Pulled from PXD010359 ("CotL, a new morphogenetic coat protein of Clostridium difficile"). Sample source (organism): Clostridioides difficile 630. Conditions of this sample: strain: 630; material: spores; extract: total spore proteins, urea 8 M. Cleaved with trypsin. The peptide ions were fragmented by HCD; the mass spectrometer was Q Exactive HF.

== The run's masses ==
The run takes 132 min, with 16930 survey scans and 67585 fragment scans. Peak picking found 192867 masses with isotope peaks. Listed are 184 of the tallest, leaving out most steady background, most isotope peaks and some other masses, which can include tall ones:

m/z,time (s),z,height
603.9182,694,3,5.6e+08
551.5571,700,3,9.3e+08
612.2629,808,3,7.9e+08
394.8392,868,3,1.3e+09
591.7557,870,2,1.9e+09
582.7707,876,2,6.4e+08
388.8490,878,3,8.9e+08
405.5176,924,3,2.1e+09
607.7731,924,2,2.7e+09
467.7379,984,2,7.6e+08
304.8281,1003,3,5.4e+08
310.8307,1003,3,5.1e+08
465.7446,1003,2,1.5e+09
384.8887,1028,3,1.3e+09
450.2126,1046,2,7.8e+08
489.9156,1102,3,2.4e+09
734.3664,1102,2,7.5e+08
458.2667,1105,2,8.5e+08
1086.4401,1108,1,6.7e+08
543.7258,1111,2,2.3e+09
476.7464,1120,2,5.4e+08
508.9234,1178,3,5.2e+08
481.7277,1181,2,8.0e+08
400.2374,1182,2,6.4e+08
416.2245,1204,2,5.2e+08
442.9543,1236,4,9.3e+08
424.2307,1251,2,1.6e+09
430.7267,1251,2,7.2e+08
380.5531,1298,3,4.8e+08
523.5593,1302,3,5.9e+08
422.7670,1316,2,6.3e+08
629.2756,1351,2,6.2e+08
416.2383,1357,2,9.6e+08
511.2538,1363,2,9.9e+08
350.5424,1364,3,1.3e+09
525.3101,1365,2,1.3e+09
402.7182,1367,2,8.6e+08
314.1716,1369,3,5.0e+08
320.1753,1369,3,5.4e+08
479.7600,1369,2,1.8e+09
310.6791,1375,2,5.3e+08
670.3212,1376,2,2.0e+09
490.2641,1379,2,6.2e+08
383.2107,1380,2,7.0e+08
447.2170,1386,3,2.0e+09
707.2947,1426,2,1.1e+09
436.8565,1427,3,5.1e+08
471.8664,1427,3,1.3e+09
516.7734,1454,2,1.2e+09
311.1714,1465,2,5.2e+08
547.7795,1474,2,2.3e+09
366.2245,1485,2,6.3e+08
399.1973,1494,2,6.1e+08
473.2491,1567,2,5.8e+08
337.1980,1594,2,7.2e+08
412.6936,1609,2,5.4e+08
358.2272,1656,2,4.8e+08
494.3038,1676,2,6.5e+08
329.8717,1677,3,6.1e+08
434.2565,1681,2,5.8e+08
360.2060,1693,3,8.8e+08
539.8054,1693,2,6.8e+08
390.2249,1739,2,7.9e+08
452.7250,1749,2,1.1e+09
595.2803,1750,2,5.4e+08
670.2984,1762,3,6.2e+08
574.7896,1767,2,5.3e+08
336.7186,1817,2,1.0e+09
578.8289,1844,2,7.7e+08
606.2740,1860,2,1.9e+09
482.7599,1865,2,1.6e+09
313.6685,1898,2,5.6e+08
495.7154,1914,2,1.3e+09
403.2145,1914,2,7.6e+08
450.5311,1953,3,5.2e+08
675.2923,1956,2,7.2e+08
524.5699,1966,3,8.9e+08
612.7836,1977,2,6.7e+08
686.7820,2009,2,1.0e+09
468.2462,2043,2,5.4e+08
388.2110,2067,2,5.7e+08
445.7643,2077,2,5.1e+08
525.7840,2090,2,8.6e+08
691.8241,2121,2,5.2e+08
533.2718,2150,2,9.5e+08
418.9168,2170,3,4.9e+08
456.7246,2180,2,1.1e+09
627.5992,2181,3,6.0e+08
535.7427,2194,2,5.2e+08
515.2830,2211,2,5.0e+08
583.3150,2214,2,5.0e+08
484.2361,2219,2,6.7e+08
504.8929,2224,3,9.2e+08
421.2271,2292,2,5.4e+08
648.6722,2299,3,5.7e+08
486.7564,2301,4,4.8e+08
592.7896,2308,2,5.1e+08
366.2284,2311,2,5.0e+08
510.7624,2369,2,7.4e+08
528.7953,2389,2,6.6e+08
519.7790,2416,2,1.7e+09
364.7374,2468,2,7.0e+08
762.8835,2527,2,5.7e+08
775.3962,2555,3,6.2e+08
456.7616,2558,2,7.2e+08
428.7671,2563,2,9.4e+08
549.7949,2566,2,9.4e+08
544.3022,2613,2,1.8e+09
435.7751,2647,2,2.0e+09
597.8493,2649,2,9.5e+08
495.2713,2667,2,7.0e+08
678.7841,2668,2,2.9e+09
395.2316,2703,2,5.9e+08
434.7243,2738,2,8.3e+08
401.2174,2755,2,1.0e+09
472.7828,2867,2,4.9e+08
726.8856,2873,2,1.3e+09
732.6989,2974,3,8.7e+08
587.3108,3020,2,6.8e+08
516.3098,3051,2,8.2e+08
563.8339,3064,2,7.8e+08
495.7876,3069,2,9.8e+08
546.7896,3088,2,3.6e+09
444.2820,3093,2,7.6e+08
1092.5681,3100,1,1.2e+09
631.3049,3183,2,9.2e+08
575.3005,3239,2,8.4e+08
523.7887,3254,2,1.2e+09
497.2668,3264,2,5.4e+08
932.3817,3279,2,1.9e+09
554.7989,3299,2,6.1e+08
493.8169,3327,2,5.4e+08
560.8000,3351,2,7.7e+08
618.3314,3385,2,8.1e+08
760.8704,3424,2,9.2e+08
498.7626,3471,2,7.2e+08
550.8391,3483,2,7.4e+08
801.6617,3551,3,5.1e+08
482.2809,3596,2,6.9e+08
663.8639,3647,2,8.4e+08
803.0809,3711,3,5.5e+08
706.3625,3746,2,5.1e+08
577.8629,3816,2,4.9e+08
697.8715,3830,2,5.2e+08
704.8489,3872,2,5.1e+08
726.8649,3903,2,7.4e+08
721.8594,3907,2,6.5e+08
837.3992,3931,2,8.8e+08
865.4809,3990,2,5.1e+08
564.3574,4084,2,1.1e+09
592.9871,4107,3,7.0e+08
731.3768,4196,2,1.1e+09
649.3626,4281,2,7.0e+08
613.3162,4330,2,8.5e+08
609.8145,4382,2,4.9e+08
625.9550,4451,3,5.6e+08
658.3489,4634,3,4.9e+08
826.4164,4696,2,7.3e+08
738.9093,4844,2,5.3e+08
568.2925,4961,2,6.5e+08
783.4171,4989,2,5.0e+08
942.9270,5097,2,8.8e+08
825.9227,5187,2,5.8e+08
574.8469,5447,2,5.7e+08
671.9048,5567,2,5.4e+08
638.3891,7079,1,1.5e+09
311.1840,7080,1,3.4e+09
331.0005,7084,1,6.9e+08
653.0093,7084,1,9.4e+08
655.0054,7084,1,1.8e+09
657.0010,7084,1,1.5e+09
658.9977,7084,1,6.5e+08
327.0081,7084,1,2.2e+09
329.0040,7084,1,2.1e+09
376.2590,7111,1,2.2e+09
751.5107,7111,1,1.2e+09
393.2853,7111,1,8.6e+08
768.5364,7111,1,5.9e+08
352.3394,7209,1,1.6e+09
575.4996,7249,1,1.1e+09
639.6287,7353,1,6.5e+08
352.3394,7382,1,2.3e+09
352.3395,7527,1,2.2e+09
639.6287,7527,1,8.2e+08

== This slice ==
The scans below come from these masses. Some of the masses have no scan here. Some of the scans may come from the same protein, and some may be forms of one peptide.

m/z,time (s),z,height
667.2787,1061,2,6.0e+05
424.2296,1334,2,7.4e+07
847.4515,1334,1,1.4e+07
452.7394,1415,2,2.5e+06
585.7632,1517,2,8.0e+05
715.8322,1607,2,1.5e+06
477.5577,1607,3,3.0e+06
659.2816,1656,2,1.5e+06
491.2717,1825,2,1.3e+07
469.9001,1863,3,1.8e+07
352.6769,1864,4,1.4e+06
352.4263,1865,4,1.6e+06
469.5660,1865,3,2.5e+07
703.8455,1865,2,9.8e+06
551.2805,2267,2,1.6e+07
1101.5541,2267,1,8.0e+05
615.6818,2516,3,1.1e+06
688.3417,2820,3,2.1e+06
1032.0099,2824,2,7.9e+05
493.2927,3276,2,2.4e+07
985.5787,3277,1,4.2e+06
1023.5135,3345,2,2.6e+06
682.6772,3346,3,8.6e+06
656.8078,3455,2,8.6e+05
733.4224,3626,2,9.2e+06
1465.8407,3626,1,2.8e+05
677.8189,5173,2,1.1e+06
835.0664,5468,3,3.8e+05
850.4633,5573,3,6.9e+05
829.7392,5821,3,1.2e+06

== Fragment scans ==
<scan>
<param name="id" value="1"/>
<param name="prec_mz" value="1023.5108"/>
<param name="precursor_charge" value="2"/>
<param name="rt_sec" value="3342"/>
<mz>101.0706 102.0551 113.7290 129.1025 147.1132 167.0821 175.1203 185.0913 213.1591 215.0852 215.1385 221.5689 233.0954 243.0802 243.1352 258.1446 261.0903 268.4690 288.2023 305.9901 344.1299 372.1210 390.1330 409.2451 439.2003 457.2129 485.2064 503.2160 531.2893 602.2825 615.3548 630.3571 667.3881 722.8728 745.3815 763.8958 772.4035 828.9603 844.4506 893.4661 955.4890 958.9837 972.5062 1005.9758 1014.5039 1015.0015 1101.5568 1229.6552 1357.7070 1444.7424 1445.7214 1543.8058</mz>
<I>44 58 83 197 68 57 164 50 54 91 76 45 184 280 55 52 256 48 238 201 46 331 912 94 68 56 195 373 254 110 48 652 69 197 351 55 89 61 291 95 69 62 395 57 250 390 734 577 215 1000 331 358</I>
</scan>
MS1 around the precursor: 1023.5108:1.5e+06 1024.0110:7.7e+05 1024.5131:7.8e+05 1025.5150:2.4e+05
Ions assigned: 1444.7424 y12, 390.1330 b3, 1101.5568 y9, 630.3571 y5, 1229.6552 y10, 972.5062 y8, 1015.0015 p-NH3²⁺, 503.2160 b4, 1543.8058 y13, 745.3815 y6, 372.1210 b3-H2O, 844.4506 y7, 243.0802 b2-H2O, 261.0903 b2, 531.2893 y4, 1014.5039 p-H2O²⁺, 288.2023 y2, 1357.7070 y11, 722.8728 y12²⁺, 485.2064 b4-H2O, 233.0954 a2, 175.1203 y1, 602.2825 b5, 893.4661 y15²⁺, 772.4035 y13²⁺, 215.1385 int. EI-CO, 955.4890 y8-NH3, 958.9837 y16²⁺, 828.9603 y14²⁺, 102.0551 a1, 243.1352 int. EI, 763.8958 y13-NH3²⁺, 213.1591 int. IV, 258.1446 int. KE, 101.0706 Imm-Q
Plausible peptides:
  EMEIVSQKEQVDVNELR, probability 99%

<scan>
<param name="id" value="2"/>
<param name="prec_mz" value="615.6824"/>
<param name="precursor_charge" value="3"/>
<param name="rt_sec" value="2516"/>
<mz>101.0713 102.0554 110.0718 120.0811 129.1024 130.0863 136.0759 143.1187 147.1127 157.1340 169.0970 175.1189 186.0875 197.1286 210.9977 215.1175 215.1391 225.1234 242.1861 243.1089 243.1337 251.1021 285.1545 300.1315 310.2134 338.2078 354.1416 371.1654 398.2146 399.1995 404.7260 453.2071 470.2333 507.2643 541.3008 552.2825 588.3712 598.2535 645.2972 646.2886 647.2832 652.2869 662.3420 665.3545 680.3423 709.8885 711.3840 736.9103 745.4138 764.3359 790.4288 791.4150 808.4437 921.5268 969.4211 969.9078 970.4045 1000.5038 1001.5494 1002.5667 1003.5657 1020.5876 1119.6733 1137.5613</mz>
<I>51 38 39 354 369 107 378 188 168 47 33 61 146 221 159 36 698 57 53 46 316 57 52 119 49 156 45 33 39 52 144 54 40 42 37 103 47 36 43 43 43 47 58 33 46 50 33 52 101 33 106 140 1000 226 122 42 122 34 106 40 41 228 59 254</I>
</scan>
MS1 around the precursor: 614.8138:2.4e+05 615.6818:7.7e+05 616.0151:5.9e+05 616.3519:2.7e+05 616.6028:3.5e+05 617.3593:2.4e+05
Ions assigned: 808.4437 y7, 215.1391 a2, 129.1024 y1-H2O, 243.1337 b2, 1020.5876 y9, 921.5268 y8, 147.1127 y1, 338.2078 b3-H2O, 186.0875 int. AN, 404.7260 y7²⁺, 791.4150 y7-NH3, 300.1315 int. NGQ, 130.0863 y1-NH3, 745.4138 y14²⁺, 1119.6733 y10, 225.1234 b2-H2O, 285.1545 int. GQV, 399.1995 int. NGQV, 736.9103 y14-NH3²⁺, 101.0713 Imm-Q, 709.8885 y13²⁺, 310.2134 int. VIP, 243.1089 int. ANG, 1003.5657 y9-NH3, 110.0718 Imm-H, 398.2146 y3, 102.0554 a1, 541.3008 b5, 371.1654 int. ANGQ, 169.0970 int. PA, 711.3840 y6
Plausible peptides:
  ELIANGQVVIPANKNHK, probability 99%

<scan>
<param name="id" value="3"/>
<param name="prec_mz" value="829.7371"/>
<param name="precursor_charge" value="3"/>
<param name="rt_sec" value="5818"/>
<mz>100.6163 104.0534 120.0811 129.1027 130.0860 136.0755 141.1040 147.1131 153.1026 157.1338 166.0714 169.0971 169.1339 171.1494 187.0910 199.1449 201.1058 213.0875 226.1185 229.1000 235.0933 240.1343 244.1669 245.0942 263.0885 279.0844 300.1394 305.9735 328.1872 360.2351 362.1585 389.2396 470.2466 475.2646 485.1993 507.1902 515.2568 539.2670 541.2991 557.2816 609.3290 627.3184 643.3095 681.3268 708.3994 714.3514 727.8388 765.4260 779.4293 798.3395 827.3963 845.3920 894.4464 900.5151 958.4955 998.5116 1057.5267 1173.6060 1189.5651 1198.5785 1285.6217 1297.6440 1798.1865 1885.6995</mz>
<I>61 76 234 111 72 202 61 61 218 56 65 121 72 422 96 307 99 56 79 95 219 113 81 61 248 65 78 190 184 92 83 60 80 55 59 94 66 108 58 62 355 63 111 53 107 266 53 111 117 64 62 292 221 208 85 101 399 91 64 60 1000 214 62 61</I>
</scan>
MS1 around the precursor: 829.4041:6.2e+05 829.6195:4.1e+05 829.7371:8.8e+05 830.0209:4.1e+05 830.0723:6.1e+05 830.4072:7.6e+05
Ions assigned: 1285.6217 y11, 171.1494 a2, 1057.5267 y9, 609.3290 y5, 199.1449 b2, 845.3920 b8, 714.3514 b7, 894.4464 y8, 136.0755 Imm-Y, 328.1872 b3, 169.0971 int. PA, 779.4293 y7, 129.1027 y1-H2O, 643.3095 b6, 708.3994 y6, 201.1058 int. PM-CO, 229.1000 int. PM, 507.1902 int. PMYD, 470.2466 int. PAMIG, 300.1394 int. PAM, 104.0534 Imm-M, 130.0860 y1-NH3, 147.1131 y1, 141.1040 int. PA-CO, 389.2396 y3, 727.8388 y13-NH3²⁺
Plausible peptides:
  VVEMSPAMIGSVPMYDAVGYLEK at M+1, probability 99%

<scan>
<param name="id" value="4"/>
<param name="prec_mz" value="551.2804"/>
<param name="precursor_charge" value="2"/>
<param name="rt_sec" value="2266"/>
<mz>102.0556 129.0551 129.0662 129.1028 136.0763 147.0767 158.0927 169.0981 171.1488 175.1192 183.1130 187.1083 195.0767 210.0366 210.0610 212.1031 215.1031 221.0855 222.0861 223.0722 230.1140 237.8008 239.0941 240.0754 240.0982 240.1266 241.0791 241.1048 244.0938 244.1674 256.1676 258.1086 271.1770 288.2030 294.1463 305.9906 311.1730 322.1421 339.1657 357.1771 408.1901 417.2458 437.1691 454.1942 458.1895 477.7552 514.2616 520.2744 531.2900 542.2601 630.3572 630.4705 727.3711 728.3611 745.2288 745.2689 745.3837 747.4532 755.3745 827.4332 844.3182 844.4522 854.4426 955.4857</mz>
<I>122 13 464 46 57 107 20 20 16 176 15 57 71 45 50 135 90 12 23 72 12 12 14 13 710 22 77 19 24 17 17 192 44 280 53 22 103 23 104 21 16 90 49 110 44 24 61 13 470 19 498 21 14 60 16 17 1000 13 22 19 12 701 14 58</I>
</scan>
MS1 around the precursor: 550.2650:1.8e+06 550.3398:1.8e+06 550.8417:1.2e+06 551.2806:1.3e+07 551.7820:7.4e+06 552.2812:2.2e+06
Compared with scan 1, the neutral mass is about 944.46 Da lighter. The peaks in common include that scan's y1, y2, y4, y5, y6 and y7.
Ions assigned: 745.3837 y6, 240.0982 b2-H2O, 844.4522 y7, 630.3572 y5, 531.2900 y4, 288.2030 y2, 258.1086 b2, 175.1192 y1, 102.0556 a1, 454.1942 b4-H2O, 339.1657 b3-H2O, 215.1031 int. VD, 417.2458 y3, 241.0791 b2-NH3, 514.2616 y4-NH3, 728.3611 y6-NH3, 955.4857 y8-NH3, 187.1083 int. VD-CO, 458.1895 int. DVNE, 271.1770 y2-NH3, 477.7552 y8-H2O²⁺, 244.0938 int. NE, 357.1771 b3, 158.0927 y1-NH3, 827.4332 y7-NH3, 727.3711 y6-H2O, 230.1140 a2
Plausible peptides:
  EQVDVNELR, probability 99%

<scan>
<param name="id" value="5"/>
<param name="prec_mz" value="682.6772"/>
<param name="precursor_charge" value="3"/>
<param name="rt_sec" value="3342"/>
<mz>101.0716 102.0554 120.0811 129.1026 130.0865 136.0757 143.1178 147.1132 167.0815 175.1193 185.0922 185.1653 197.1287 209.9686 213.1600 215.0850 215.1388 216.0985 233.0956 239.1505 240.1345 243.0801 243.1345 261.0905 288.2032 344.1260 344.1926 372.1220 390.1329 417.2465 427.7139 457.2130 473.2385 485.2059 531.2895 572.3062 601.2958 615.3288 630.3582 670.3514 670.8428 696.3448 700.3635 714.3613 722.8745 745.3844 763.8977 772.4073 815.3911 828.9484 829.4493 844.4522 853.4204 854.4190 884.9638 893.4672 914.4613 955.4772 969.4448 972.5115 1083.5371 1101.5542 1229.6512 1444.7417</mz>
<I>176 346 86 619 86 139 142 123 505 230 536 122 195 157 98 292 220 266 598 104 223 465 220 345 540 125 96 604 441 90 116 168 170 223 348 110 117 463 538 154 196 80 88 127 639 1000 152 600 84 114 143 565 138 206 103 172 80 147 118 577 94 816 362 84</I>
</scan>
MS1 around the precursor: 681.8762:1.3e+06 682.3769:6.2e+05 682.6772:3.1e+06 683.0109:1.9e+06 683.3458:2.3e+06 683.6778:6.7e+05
Same neutral mass as scan 1, at another charge and at about the same time. The peaks in common include that scan's y8, y9, y10, y12, y12²⁺, y13²⁺, y14²⁺ and y15²⁺.
Ions assigned: 745.3844 y6, 1101.5542 y9, 722.8745 y12²⁺, 372.1220 b3-H2O, 772.4073 y13²⁺, 233.0956 a2, 972.5115 y8, 844.4522 y7, 288.2032 y2, 630.3582 y5, 243.0801 b2-H2O, 615.3288 y10²⁺, 390.1329 b3, 1229.6512 y10, 531.2895 y4, 102.0554 a1, 261.0905 b2, 216.0985 int. SQ, 175.1193 y1, 485.2059 b4-H2O, 215.1388 int. EI-CO, 243.1345 int. EI, 670.8428 y11-NH3²⁺, 101.0716 Imm-Q, 893.4672 y15²⁺, 473.2385 b8²⁺, 670.3514 y11-H2O²⁺, 763.8977 y13-NH3²⁺, 955.4772 y8-NH3, 829.4493 y14²⁺+i, 714.3613 y12-NH3²⁺, 185.1653 int. IV-CO, 828.9484 y14²⁺, 884.9638 y15-NH3²⁺, 213.1600 int. IV, 344.1926 int. SQK, 1083.5371 y9-H2O, 417.2465 y3, 1444.7417 y12, 815.3911 b14²⁺
Plausible peptides:
  EMEIVSQKEQVDVNELR, probability 99%

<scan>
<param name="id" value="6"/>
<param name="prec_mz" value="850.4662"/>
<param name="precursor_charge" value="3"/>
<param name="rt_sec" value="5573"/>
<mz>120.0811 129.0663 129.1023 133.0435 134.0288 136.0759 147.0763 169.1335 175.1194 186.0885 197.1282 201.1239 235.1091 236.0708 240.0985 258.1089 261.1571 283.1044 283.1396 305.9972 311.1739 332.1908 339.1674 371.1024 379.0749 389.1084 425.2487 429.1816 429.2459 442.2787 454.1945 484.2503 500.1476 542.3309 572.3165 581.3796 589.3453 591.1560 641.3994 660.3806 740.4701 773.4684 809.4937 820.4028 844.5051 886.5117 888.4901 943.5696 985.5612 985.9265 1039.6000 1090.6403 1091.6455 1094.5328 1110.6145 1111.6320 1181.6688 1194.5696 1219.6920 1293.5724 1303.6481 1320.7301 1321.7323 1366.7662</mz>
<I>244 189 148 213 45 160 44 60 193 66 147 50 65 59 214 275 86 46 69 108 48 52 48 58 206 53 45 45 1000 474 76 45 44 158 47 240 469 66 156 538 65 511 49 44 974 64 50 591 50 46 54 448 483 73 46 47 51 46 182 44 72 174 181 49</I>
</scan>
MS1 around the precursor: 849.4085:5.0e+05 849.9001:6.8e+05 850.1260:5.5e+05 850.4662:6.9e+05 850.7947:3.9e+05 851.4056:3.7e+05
Ions assigned: 429.2459 y4, 660.3806 y13-NH3²⁺, 258.1089 b2, 240.0985 b2-H2O, 542.3309 y5, 641.3994 y6, 129.1023 y1-H2O, 261.1571 y2, 454.1945 b4-H2O, 283.1396 int. PAN, 740.4701 y7, 1039.6000 y10, 332.1908 y3, 339.1674 b3-H2O, 1110.6145 y11, 1194.5696 b10-H2O
Plausible peptides:
  EQVDVNELRELIANGQVVIPANK at M+1, probability 85%
  none of these, probability 15%

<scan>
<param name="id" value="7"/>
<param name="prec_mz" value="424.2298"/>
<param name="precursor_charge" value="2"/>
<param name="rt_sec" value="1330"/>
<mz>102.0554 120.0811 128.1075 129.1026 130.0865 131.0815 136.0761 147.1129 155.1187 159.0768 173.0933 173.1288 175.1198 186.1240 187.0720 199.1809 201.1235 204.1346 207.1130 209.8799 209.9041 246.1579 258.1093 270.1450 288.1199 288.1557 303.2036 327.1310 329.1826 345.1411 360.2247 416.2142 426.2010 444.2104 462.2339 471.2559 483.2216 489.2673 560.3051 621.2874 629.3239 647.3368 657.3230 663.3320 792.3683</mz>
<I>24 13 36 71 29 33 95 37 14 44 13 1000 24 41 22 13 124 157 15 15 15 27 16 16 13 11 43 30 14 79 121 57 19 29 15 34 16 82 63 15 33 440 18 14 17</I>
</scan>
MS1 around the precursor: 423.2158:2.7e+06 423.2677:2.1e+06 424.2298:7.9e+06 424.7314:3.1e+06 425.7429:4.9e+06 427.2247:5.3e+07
Ions assigned: 173.1288 a2, 647.3368 y7, 204.1346 y2, 201.1235 b2, 360.2247 y4, 489.2673 y5, 345.1411 int. SAEG, 129.1026 y1-H2O, 560.3051 y6, 159.0768 int. SA, 303.2036 y3, 186.1240 y2-H2O, 147.1129 y1, 471.2559 y5-H2O, 131.0815 int. SA-CO, 629.3239 y7-H2O, 130.0865 y1-NH3, 102.0554 Imm-E, 187.0720 int. EG, 258.1093 int. AEG, 270.1450 b3-H2O, 288.1199 int. SAE, 288.1557 b3
Plausible peptides:
  SLSAEGVGK, probability 99%

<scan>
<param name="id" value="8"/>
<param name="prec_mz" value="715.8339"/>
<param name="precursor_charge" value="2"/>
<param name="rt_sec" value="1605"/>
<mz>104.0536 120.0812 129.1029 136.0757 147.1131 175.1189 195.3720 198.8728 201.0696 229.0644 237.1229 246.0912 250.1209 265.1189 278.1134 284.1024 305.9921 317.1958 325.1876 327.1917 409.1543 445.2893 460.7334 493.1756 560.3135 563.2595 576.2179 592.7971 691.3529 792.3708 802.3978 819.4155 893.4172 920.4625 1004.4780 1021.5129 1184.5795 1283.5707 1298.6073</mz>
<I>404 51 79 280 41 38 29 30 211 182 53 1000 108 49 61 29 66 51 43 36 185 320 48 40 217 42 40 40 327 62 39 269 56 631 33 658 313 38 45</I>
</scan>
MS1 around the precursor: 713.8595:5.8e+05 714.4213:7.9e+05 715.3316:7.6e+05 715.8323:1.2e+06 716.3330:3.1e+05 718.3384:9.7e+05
Ions assigned: 246.0912 b2, 1021.5129 y9, 920.4625 y8, 104.0536 Imm-M, 691.3529 y6, 445.2893 y4, 1184.5795 y10, 136.0757 Imm-Y, 819.4155 y7, 560.3135 y5, 409.1543 b3, 229.0644 b2-NH3, 250.1209 int. NY-CO, 129.1029 y1-H2O, 278.1134 int. NY, 237.1229 int. YT-CO, 265.1189 int. YT, 460.7334 y8²⁺, 1298.6073 y11, 147.1131 y1, 592.7971 y10²⁺, 493.1756 b4-NH3, 802.3978 y7-NH3, 1283.5707 b11, 1004.4780 y9-NH3
Plausible peptides:
  MNYTTQMDAARK at M+1, probability 99%

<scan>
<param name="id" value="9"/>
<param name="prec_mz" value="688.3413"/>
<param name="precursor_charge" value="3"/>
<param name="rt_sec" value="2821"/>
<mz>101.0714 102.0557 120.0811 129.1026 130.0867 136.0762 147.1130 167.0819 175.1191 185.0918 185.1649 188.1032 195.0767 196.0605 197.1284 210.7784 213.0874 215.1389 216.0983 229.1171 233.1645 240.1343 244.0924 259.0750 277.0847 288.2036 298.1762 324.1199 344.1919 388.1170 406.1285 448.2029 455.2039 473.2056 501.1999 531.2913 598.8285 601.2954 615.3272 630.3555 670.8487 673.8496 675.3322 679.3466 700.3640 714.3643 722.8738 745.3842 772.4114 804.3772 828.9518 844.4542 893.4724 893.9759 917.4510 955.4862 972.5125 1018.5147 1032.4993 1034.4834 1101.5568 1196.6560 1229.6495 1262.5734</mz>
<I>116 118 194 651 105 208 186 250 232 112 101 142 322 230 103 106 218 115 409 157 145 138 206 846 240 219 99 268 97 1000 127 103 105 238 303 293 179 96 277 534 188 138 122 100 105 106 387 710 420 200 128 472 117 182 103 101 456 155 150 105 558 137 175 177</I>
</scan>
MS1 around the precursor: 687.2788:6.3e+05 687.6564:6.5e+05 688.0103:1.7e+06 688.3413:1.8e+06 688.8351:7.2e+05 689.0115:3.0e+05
Ions assigned: 388.1170 b3-H2O, 259.0750 b2-H2O, 745.3842 y6, 1101.5568 y9, 630.3555 y5, 844.4542 y7, 972.5125 y8, 772.4114 y13²⁺, 216.0983 int. SQ, 722.8738 y12²⁺, 501.1999 b4-H2O, 531.2913 y4, 615.3272 y10²⁺, 277.0847 b2, 175.1191 y1, 288.2036 y2, 213.0874 b2-CH4SO, 244.0924 int. NE, 670.8487 y11-NH3²⁺, 893.9759 y15²⁺+i, 1229.6495 y10, 188.1032 int. SQ-CO, 828.9518 y14²⁺, 406.1285 b3, 102.0557 a1, 893.4724 y15²⁺, 101.0714 Imm-Q, 714.3643 y12-NH3²⁺, 955.4862 y8-NH3, 344.1919 int. SQK
Plausible peptides:
  EM[Oxidation]EIVSQKEQVDVNELR at M+1, probability 99%

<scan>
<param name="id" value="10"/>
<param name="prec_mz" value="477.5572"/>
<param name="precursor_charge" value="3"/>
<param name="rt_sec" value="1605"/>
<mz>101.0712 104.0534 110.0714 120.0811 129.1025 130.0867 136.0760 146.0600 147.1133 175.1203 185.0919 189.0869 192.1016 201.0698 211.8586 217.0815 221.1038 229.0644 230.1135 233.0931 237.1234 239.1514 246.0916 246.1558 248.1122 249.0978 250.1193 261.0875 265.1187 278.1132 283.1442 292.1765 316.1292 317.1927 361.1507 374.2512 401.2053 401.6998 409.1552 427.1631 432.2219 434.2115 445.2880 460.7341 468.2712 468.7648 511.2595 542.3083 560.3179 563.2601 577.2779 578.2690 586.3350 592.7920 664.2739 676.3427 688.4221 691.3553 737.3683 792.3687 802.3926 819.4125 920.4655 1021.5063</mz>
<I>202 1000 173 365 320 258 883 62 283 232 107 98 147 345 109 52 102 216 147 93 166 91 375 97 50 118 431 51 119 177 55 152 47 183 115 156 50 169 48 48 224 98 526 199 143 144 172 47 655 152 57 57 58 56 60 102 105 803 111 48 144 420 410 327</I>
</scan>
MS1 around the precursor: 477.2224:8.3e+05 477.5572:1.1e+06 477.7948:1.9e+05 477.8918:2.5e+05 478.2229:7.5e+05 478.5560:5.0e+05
Ions assigned: 104.0534 Imm-M, 136.0760 Imm-Y, 691.3553 y6, 560.3179 y5, 445.2880 y4, 250.1193 int. NY-CO, 819.4125 y7, 920.4655 y8, 246.0916 b2, 1021.5063 y9, 129.1025 y1-H2O, 147.1133 y1, 130.0867 y1-NH3, 229.0644 b2-NH3, 101.0712 Imm-Q, 460.7341 y8²⁺, 278.1132 int. NY, 511.2595 y9²⁺, 401.6998 y7-NH3²⁺, 237.1234 int. YT-CO, 374.2512 y3, 230.1135 int. TQ, 802.3926 y7-NH3, 265.1187 int. YT, 592.7920 y10²⁺, 401.2053 y7-H2O²⁺, 409.1552 b3, 542.3083 y5-H2O
Plausible peptides:
  MNYTTQMDAARK at M+1, probability 99%

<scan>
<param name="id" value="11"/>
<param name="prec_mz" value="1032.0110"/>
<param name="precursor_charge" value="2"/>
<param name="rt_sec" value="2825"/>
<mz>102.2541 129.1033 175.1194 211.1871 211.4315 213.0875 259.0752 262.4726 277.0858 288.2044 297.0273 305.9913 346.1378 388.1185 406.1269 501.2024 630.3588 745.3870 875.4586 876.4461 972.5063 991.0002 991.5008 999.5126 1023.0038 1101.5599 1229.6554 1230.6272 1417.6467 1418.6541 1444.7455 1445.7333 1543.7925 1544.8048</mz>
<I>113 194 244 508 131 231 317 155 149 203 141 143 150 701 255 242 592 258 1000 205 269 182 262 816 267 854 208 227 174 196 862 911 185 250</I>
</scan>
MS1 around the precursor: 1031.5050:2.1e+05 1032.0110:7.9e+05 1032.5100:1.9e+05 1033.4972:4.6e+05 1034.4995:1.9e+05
Ions assigned: 1444.7455 y12, 1101.5599 y9, 999.5126 p-CH4SO²⁺, 388.1185 b3-H2O, 630.3588 y5, 259.0752 b2-H2O, 972.5063 y8, 1023.0038 p-NH3²⁺, 745.3870 y6, 406.1269 b3, 1544.8048 y13+i, 175.1194 y1, 501.2024 b4-H2O, 213.0875 b2-CH4SO, 1229.6554 y10, 288.2044 y2, 1543.7925 y13, 277.0858 b2
Plausible peptides:
  EM[Oxidation]EIVSQKEQVDVNELR at M+1, probability 99%

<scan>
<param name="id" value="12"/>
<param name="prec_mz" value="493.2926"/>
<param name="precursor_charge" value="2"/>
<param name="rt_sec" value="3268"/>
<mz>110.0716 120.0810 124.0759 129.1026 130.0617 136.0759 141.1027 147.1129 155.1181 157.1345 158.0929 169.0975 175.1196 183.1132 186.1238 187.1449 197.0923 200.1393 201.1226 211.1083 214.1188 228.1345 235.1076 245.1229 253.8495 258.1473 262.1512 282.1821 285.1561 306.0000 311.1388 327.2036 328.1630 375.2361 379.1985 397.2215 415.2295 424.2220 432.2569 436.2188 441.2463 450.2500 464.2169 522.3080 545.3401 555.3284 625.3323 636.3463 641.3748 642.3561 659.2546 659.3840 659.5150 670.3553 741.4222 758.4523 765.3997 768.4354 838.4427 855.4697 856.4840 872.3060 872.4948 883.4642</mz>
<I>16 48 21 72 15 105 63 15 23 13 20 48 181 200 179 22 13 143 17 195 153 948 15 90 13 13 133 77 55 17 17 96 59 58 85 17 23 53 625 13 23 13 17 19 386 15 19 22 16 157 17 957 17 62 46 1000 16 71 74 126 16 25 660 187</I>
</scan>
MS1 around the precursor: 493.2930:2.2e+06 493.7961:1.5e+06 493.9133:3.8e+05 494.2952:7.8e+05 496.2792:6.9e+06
Ions assigned: 758.4523 y7, 659.3840 y6, 228.1345 b2, 872.4948 y8, 432.2569 y4, 545.3401 y5, 183.1132 int. IS-H2O, 211.1083 b2-NH3, 175.1196 y1, 186.1238 int. NV-CO, 642.3561 y6-NH3, 214.1188 int. NV, 200.1393 a2, 262.1512 y2, 855.4697 y8-NH3, 327.2036 b3, 245.1229 y2-NH3, 328.1630 int. NVN, 375.2361 y3, 285.1561 int. NLG, 424.2220 b4-NH3, 741.4222 y7-NH3, 441.2463 b4, 415.2295 y4-NH3, 158.0929 y1-NH3, 201.1226 int. IS, 641.3748 y6-H2O, 258.1473 int. GIS
Plausible peptides:
  INVNLGISR, probability 99%

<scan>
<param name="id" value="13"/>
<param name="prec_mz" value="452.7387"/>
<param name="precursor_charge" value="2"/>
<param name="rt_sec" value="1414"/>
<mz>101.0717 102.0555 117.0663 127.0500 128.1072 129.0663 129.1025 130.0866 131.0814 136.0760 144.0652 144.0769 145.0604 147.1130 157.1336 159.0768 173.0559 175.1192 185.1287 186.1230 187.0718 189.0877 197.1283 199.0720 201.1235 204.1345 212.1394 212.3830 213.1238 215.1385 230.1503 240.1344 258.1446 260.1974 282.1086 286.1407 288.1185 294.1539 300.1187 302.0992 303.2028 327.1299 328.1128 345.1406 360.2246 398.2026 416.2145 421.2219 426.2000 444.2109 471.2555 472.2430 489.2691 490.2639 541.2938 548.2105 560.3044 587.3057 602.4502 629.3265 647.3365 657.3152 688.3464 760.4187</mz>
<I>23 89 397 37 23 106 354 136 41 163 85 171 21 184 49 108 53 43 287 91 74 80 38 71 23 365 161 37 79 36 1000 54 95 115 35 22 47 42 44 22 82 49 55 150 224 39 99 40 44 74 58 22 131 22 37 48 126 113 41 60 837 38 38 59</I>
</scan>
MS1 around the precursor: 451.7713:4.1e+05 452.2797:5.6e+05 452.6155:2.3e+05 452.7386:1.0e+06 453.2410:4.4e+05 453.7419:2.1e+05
Compared with scan 7, this peptide measures about 57.02 Da heavier. Recurring here: scan 7's y1, y2, y3, y4, y5, y6 and y7. Shifted by that mass: that scan's b2 to 258.1446.
Ions assigned: 230.1503 a2, 647.3365 y7, 117.0663 a1, 204.1345 y2, 129.1025 y1-H2O, 360.2246 y4, 147.1130 y1, 345.1406 int. SAEG, 130.0866 y1-NH3, 489.2691 y5, 560.3044 y6, 159.0768 int. SA, 416.2145 b4, 258.1446 b2, 186.1230 y2-H2O, 102.0555 Imm-E, 303.2028 y3, 187.0718 int. EG, 629.3265 y7-H2O, 760.4187 y8, 471.2555 y5-H2O, 240.1344 b2-H2O, 288.1185 int. SAE, 131.0814 int. SA-CO, 398.2026 b4-H2O, 201.1235 int. LS, 472.2430 y5-NH3, 286.1407 int. EGV, 145.0604 b1
Plausible peptides:
  [Carbamidomethyl]-SLSAEGVGK, probability 90%

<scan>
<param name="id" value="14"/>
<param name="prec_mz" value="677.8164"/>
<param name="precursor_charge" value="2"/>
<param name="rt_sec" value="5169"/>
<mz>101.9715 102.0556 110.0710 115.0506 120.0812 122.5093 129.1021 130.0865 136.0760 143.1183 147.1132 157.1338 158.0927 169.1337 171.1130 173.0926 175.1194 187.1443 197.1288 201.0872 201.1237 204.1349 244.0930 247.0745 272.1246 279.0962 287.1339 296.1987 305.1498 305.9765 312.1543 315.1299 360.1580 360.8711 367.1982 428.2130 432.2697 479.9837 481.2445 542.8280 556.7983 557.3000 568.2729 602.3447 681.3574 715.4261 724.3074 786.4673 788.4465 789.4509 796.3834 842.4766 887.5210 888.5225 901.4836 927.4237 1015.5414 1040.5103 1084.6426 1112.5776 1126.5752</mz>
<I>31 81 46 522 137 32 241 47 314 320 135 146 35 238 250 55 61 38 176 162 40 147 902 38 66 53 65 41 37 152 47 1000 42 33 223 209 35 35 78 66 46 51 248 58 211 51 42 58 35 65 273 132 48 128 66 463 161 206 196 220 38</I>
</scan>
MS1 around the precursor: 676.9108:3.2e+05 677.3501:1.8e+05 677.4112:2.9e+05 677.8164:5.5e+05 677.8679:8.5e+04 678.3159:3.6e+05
Ions assigned: 315.1299 b3, 244.0930 b2, 115.0506 b1, 927.4237 y8, 136.0760 Imm-Y, 796.3834 y7, 568.2729 y5, 129.1021 y1-H2O, 367.1982 y3, 681.3574 y6, 428.2130 b4, 1040.5103 y9, 201.0872 int. EA, 204.1349 y2, 147.1132 y1, 102.0556 Imm-E, 481.2445 y4, 287.1339 a3, 173.0926 int. EA-CO, 130.0865 y1-NH3, 360.1580 int. IMD, 201.1237 int. LS, 247.0745 int. MD
Plausible peptides:
  [Carbamyl]-AEAIMDLSNYGK, probability 90%

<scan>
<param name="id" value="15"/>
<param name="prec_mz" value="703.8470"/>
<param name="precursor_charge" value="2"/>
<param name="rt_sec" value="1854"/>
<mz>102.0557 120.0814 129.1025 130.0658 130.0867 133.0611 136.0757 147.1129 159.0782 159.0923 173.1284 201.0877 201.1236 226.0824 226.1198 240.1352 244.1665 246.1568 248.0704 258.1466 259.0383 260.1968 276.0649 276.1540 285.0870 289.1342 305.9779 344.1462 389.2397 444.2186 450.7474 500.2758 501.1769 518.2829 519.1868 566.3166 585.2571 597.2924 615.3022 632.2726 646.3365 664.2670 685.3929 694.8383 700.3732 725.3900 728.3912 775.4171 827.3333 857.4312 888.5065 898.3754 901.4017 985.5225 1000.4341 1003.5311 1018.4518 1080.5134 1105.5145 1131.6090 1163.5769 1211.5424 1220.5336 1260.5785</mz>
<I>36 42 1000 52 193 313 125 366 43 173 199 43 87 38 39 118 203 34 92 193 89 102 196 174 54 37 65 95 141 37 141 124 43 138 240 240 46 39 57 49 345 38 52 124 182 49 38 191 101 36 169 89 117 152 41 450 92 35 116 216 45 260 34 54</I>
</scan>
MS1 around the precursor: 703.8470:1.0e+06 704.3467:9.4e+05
Ions assigned: 129.1025 y1-H2O, 1003.5311 y8, 147.1129 y1, 646.3365 y10²⁺, 566.3166 y9²⁺, 519.1868 b4, 276.0649 b2, 130.0867 y1-NH3, 258.1466 y2-H2O, 775.4171 y6, 276.1540 y2, 888.5065 y7, 985.5225 y8-H2O, 389.2397 y3, 518.2829 y4, 694.8383 p-H2O²⁺, 500.2758 y4-H2O, 248.0704 a2, 1018.4518 b8, 1260.5785 b10, 632.2726 b5, 501.1769 b4-H2O, 1000.4341 b8-H2O, 289.1342 int. C[Carbamidomethyl]K, 102.0557 Imm-E
Plausible peptides:
  DC[Carbamidomethyl]KDIEKELEK, probability 99%

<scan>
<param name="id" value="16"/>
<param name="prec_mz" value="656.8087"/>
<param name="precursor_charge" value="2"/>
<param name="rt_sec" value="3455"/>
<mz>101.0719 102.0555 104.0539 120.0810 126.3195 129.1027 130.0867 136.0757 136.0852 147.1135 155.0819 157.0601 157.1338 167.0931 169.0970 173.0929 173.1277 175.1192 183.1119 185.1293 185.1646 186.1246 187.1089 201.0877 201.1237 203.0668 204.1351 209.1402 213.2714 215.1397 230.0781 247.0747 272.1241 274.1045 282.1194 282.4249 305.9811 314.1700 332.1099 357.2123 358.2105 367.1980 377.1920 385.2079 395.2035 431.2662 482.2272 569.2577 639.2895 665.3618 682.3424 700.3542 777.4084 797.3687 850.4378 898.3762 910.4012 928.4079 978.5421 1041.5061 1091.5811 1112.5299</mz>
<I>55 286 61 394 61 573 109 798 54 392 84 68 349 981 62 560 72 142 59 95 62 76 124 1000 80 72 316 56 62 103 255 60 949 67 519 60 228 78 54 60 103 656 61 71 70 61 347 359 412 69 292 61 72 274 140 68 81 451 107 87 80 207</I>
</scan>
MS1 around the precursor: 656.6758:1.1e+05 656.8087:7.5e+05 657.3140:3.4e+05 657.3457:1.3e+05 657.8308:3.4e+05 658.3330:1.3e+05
Relative to scan 14, this peptide measures about 42.02 Da lighter. Recurring here: scan 14's y1, y2 and y3.
Ions assigned: 201.0877 b2, 272.1241 b3, 136.0757 Imm-Y, 367.1980 y3, 129.1027 y1-H2O, 173.0929 a2, 928.4079 y8, 147.1135 y1, 569.2577 y5, 157.1338 int. AI-CO, 482.2272 y4, 204.1351 y2, 682.3424 y6, 102.0555 Imm-E, 797.3687 y7, 1112.5299 y10, 187.1089 y2-NH3, 130.0867 y1-NH3, 185.1293 int. AI, 1041.5061 y9, 910.4012 y8-H2O, 201.1237 int. LS, 314.1700 int. EAI, 186.1246 y2-H2O, 173.1277 int. LS-CO, 203.0668 int. SN[Deamidated], 385.2079 b4, 104.0539 Imm-M, 247.0747 int. MD, 357.2123 a4, 183.1119 int. LS-H2O
Plausible peptides:
  AEAIMDLSN[Deamidated]YGK, probability 99%

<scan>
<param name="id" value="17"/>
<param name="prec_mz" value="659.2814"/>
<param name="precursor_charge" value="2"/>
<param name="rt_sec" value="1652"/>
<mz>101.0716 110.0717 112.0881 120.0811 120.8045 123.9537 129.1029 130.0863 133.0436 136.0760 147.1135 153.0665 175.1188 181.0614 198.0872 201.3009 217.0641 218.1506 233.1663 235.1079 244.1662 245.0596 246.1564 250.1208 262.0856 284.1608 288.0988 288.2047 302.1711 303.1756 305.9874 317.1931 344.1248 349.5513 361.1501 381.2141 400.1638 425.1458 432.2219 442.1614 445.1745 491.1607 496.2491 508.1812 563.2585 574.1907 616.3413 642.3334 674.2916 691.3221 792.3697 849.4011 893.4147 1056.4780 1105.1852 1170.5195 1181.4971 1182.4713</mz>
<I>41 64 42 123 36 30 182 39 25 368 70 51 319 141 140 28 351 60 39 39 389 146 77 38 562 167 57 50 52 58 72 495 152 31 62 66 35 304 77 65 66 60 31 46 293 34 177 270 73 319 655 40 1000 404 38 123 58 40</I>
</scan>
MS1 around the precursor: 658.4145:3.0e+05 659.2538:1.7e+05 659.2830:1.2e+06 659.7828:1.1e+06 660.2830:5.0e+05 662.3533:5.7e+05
Ions assigned: 893.4147 y8, 792.3697 y7, 262.0856 b2, 317.1931 y3, 1056.4780 y9, 136.0760 Imm-Y, 175.1188 y1, 691.3221 y6, 425.1458 b3, 563.2585 y5, 245.0596 b2-NH3, 198.0872 b2-CH4SO, 1170.5195 y10, 432.2219 y4, 246.1564 y2, 674.2916 y6-NH3, 361.1501 b3-CH4SO, 508.1812 b4-H2O, 112.0881 Imm-R-NH3, 101.0716 Imm-Q
Plausible peptides:
  M[Oxidation]NYTTQMDAAR, probability 99%

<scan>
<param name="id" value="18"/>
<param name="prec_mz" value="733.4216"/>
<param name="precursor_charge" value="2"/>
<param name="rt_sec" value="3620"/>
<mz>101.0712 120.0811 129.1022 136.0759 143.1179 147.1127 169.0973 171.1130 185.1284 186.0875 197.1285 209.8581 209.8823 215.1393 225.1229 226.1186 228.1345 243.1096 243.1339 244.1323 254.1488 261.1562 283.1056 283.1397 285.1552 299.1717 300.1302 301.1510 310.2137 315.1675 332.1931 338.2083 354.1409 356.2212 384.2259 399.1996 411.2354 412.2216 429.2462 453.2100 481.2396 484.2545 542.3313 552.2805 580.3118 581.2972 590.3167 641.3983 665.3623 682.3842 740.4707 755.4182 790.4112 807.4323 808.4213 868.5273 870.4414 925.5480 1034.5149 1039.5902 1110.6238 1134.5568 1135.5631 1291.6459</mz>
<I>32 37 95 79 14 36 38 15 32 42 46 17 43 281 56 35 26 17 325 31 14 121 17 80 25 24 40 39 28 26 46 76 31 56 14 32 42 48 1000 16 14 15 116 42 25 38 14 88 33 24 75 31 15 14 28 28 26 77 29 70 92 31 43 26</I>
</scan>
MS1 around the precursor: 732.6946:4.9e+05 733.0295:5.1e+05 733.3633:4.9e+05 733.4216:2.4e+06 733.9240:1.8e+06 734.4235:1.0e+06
Relative to scan 2, this peptide measures about 379.20 Da lighter. The peaks in common include scan 2's b2 and y1. Moved by the same mass: that scan's y6 to 332.1931 (y3 here), y7 to 429.2462 (y4 here), y8 to 542.3313 (y5 here), y9 to 641.3983 (y6 here), y10 to 740.4707 (y7 here).
Ions assigned: 429.2462 y4, 243.1339 b2, 215.1393 a2, 261.1562 y2, 542.3313 y5, 129.1022 y1-H2O, 1110.6238 y11, 641.3983 y6, 283.1397 int. PAN, 925.5480 y9, 338.2083 b3-H2O, 740.4707 y7, 1039.5902 y10, 356.2212 b3, 225.1229 b2-H2O, 412.2216 y4-NH3, 332.1931 y3, 186.0875 int. AN, 411.2354 y4-H2O, 300.1302 int. NGQ, 169.0973 int. PA, 581.2972 b6-NH3, 147.1127 y1, 399.1996 int. NGQV, 185.1284 int. IA, 101.0712 Imm-Q, 244.1323 y2-NH3, 808.4213 b8-NH3, 868.5273 y8, 310.2137 int. VIP, 228.1345 int. QV, 315.1675 y3-NH3, 285.1552 int. GQV, 580.3118 b6-H2O, 299.1717 int. IAN, 243.1096 int. ANG, 807.4323 b8-H2O, 384.2259 int. GQVV
Plausible peptides:
  ELIANGQVVIPANK, probability 99%

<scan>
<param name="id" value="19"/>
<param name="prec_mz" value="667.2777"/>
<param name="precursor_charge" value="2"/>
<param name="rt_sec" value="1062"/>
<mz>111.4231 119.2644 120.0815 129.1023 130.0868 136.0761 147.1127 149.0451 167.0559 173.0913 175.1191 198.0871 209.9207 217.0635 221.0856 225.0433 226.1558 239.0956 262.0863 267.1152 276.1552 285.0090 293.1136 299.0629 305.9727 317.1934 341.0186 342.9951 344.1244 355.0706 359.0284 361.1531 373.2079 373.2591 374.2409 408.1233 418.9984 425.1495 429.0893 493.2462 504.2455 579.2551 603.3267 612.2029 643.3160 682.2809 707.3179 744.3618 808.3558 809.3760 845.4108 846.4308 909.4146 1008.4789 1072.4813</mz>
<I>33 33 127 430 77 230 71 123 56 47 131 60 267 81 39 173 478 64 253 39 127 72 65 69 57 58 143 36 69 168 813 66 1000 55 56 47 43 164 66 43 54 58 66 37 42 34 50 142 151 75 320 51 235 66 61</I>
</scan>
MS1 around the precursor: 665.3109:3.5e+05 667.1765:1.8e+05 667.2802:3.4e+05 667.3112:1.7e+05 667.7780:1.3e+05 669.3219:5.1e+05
Relative to scan 17, the neutral mass is about 15.99 Da heavier. The peaks in common include scan 17's b2, b3, y1 and y3. Moved by the same mass: scan 17's y5 to 579.2551, y6 to 707.3179, y7 to 808.3558, y8 to 909.4146, y9 to 1072.4813.
Ions assigned: 845.4108 y8-CH4SO, 262.0863 b2, 909.4146 y8, 136.0761 Imm-Y, 425.1495 b3, 808.3558 y7, 744.3618 y7-CH4SO, 175.1191 y1, 1008.4789 y9-CH4SO, 361.1531 b3-CH4SO, 1072.4813 y9, 198.0871 b2-CH4SO, 317.1934 y3, 579.2551 y5, 707.3179 y6, 408.1233 b3-NH3, 643.3160 y6-CH4SO
Plausible peptides:
  M[Oxidation]NYTTQM[Oxidation]DAAR, probability 99%

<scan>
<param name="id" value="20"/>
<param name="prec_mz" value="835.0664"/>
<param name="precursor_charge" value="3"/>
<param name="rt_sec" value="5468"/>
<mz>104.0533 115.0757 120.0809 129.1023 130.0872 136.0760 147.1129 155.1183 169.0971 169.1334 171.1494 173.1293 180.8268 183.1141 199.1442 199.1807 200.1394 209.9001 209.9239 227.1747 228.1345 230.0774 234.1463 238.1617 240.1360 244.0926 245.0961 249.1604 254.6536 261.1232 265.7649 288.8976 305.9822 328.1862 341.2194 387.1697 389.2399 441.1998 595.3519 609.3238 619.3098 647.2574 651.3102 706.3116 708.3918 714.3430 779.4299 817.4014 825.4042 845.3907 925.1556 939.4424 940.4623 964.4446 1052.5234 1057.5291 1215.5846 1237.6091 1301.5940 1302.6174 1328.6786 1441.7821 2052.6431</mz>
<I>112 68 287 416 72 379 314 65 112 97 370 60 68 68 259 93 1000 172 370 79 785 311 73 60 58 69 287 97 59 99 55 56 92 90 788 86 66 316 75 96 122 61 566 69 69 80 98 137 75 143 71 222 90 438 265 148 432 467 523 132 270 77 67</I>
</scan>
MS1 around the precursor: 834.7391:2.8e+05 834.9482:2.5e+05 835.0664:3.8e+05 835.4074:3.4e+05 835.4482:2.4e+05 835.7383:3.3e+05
Ions assigned: 228.1345 int. AVG, 651.3102 y11²⁺, 1237.6091 y11-CH4SO, 129.1023 y1-H2O, 136.0760 Imm-Y, 171.1494 a2, 147.1129 y1, 199.1442 b2, 1057.5291 y9, 845.3907 b8, 619.3098 y11-CH4SO²⁺, 104.0533 Imm-M, 779.4299 y7, 609.3238 y5, 328.1862 b3, 940.4623 b9-H2O, 387.1697 int. MSPA, 714.3430 b7, 130.0872 y1-NH3, 708.3918 y6, 389.2399 y3
Plausible peptides:
  VVEMSPAMIGSVPM[Oxidation]YDAVGYLEK at M+1, probability 99%

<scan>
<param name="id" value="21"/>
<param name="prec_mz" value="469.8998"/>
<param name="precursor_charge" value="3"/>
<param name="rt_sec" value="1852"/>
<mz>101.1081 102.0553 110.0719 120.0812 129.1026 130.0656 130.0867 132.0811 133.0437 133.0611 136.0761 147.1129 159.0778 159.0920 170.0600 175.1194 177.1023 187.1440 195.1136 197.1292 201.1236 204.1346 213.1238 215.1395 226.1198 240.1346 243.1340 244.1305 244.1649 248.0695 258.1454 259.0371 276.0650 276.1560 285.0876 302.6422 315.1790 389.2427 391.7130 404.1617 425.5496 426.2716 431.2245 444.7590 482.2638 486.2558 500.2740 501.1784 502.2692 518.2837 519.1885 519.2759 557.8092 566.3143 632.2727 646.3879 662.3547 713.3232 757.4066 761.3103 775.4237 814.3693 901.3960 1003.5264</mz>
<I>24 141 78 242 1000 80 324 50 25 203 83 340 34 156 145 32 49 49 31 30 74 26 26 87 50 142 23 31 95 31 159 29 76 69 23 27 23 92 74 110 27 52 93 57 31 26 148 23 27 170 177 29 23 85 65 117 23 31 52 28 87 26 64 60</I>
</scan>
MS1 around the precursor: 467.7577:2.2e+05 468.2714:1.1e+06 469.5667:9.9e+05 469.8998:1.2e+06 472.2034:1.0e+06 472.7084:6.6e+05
Ions assigned: 129.1026 y1-H2O, 147.1129 y1, 130.0867 y1-NH3, 519.1885 b4, 518.2837 y4, 258.1454 y2-H2O, 500.2740 y4-H2O, 102.0553 Imm-E, 646.3879 y5, 404.1617 b3, 431.2245 y10³⁺, 389.2427 y3, 215.1395 int. IE-CO, 775.4237 y6, 566.3143 y9²⁺, 130.0656 y2-NH3²⁺, 276.0650 b2, 276.1560 y2, 632.2727 b5, 1003.5264 y8, 444.7590 y7²⁺, 757.4066 y6-H2O, 248.0695 a2, 244.1305 int. KD, 761.3103 b6, 502.2692 y8²⁺, 486.2558 int. KDIE, 133.0437 Imm-C(cam), 101.1081 Imm-K, 315.1790 y5-NH3²⁺, 243.1340 int. IE, 501.1784 b4-H2O, 557.8092 y9-NH3²⁺
Plausible peptides:
  DC[Carbamidomethyl]KDIEKELEK at M+1, probability 99%

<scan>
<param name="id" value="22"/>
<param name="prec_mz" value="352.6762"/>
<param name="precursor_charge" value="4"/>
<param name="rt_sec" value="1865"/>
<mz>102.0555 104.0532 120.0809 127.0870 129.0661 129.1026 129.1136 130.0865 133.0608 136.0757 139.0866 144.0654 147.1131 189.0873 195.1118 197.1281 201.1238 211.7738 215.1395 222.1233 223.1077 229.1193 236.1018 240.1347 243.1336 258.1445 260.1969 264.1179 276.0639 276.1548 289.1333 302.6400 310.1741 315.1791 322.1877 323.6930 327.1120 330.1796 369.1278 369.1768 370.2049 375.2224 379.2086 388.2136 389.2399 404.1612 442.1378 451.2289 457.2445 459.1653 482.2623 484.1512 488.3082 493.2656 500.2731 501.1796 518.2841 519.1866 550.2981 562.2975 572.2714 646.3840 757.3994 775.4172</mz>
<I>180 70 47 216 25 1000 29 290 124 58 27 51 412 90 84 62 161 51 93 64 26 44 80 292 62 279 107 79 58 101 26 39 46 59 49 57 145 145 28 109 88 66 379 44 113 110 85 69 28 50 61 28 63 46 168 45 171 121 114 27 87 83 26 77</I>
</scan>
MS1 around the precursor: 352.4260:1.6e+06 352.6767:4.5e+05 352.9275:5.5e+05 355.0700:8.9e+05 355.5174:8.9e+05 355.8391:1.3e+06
Ions assigned: 129.1026 y1-H2O, 147.1131 y1, 379.2086 y6-H2O²⁺, 130.0865 y1-NH3, 258.1445 y2-H2O, 102.0555 Imm-E, 518.2841 y4, 500.2731 y4-H2O, 519.1866 b4, 389.2399 y3, 404.1612 b3, 276.1548 y2, 646.3840 y5, 775.4172 y6, 315.1791 y5-NH3²⁺, 276.0639 b2, 323.6930 y5²⁺, 493.2656 y8-H2O²⁺, 501.1796 b4-H2O, 388.2136 y6²⁺, 757.3994 y6-H2O
Plausible peptides:
  DC[Carbamidomethyl]KDIEKELEK at M+1, probability 99%

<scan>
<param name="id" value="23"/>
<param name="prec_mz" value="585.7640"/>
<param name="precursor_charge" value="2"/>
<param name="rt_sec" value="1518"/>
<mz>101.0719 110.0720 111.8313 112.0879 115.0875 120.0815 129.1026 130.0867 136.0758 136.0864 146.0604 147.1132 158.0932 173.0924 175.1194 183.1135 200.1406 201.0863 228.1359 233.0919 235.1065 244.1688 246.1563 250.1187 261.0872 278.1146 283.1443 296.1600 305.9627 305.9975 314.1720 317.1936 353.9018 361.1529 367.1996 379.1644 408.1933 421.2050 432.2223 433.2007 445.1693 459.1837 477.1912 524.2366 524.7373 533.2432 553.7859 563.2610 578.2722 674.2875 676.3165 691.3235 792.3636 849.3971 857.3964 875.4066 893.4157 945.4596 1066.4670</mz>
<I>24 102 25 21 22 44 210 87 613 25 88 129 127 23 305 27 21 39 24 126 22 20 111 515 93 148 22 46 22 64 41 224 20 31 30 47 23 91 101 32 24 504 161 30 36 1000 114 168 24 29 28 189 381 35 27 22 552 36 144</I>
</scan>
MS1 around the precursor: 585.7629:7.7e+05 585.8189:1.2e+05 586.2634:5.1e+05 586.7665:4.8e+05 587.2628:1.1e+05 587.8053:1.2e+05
Compared with scan 17, the neutral mass is about 147.03 Da lighter. Shared peaks include scan 17's y1, y2, y3, y4, y5, y6, y7 and y8. Shifted by that mass: that scan's b3 to 278.1146 (b2 here).
Ions assigned: 136.0758 Imm-Y, 893.4157 y8, 250.1187 a2, 792.3636 y7, 175.1194 y1, 317.1936 y3, 691.3235 y6, 563.2610 y5, 278.1146 b2, 158.0932 y1-NH3, 246.1563 y2, 432.2223 y4, 261.0872 b2-NH3, 379.1644 b3, 361.1529 b3-H2O, 674.2875 y6-NH3, 101.0719 Imm-Q, 875.4066 y8-H2O, 112.0879 Imm-R-NH3
Plausible peptides:
  NYTTQMDAAR, probability 99%

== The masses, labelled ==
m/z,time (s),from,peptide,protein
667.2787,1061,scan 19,M[Oxidation]NYTTQM[Oxidation]DAAR,thiC
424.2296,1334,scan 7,SLSAEGVGK,thiC
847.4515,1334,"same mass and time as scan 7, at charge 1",SLSAEGVGK,thiC
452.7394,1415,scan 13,[Carbamidomethyl]-SLSAEGVGK,thiC
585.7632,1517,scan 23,NYTTQMDAAR,thiC
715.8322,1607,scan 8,MNYTTQMDAARK at M+1,thiC
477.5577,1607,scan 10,MNYTTQMDAARK at M+1,thiC
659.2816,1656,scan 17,M[Oxidation]NYTTQMDAAR,thiC
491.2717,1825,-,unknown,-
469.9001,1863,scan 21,DC[Carbamidomethyl]KDIEKELEK at M+1,thiC
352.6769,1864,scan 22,DC[Carbamidomethyl]KDIEKELEK at M+1,thiC
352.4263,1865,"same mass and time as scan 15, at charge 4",DC[Carbamidomethyl]KDIEKELEK,thiC
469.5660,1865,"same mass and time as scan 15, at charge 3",DC[Carbamidomethyl]KDIEKELEK,thiC
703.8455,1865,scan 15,DC[Carbamidomethyl]KDIEKELEK,thiC
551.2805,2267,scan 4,EQVDVNELR,thiC
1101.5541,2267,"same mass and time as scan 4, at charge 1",EQVDVNELR,thiC
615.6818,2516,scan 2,ELIANGQVVIPANKNHK,thiC
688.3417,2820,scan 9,EM[Oxidation]EIVSQKEQVDVNELR at M+1,thiC
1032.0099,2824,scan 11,EM[Oxidation]EIVSQKEQVDVNELR at M+1,thiC
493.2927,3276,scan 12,INVNLGISR,thiC
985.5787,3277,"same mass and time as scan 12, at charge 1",INVNLGISR,thiC
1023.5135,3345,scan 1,EMEIVSQKEQVDVNELR,thiC
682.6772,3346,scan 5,EMEIVSQKEQVDVNELR,thiC
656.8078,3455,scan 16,AEAIMDLSN[Deamidated]YGK,thiC
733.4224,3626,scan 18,ELIANGQVVIPANK,thiC
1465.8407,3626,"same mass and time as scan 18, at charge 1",ELIANGQVVIPANK,thiC
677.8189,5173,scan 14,[Carbamyl]-AEAIMDLSNYGK,thiC
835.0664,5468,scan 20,VVEMSPAMIGSVPM[Oxidation]YDAVGYLEK at M+1,thiC
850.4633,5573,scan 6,EQVDVNELRELIANGQVVIPANK at M+1,thiC
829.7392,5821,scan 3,VVEMSPAMIGSVPMYDAVGYLEK at M+1,thiC

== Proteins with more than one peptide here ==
- Scans 1, 2, 3, 4, 5, 6, 7, 8, 9, 10, 11, 12, 13, 14, 15, 16, 17, 18, 19, 20, 21, 22 and 23: 13 peptides of Phosphomethylpyrimidine synthase (thiC, Q186R0). These scans cover residues 1-12, 18-60, 66-85, 94-105 and 113-135 of its 433 residues.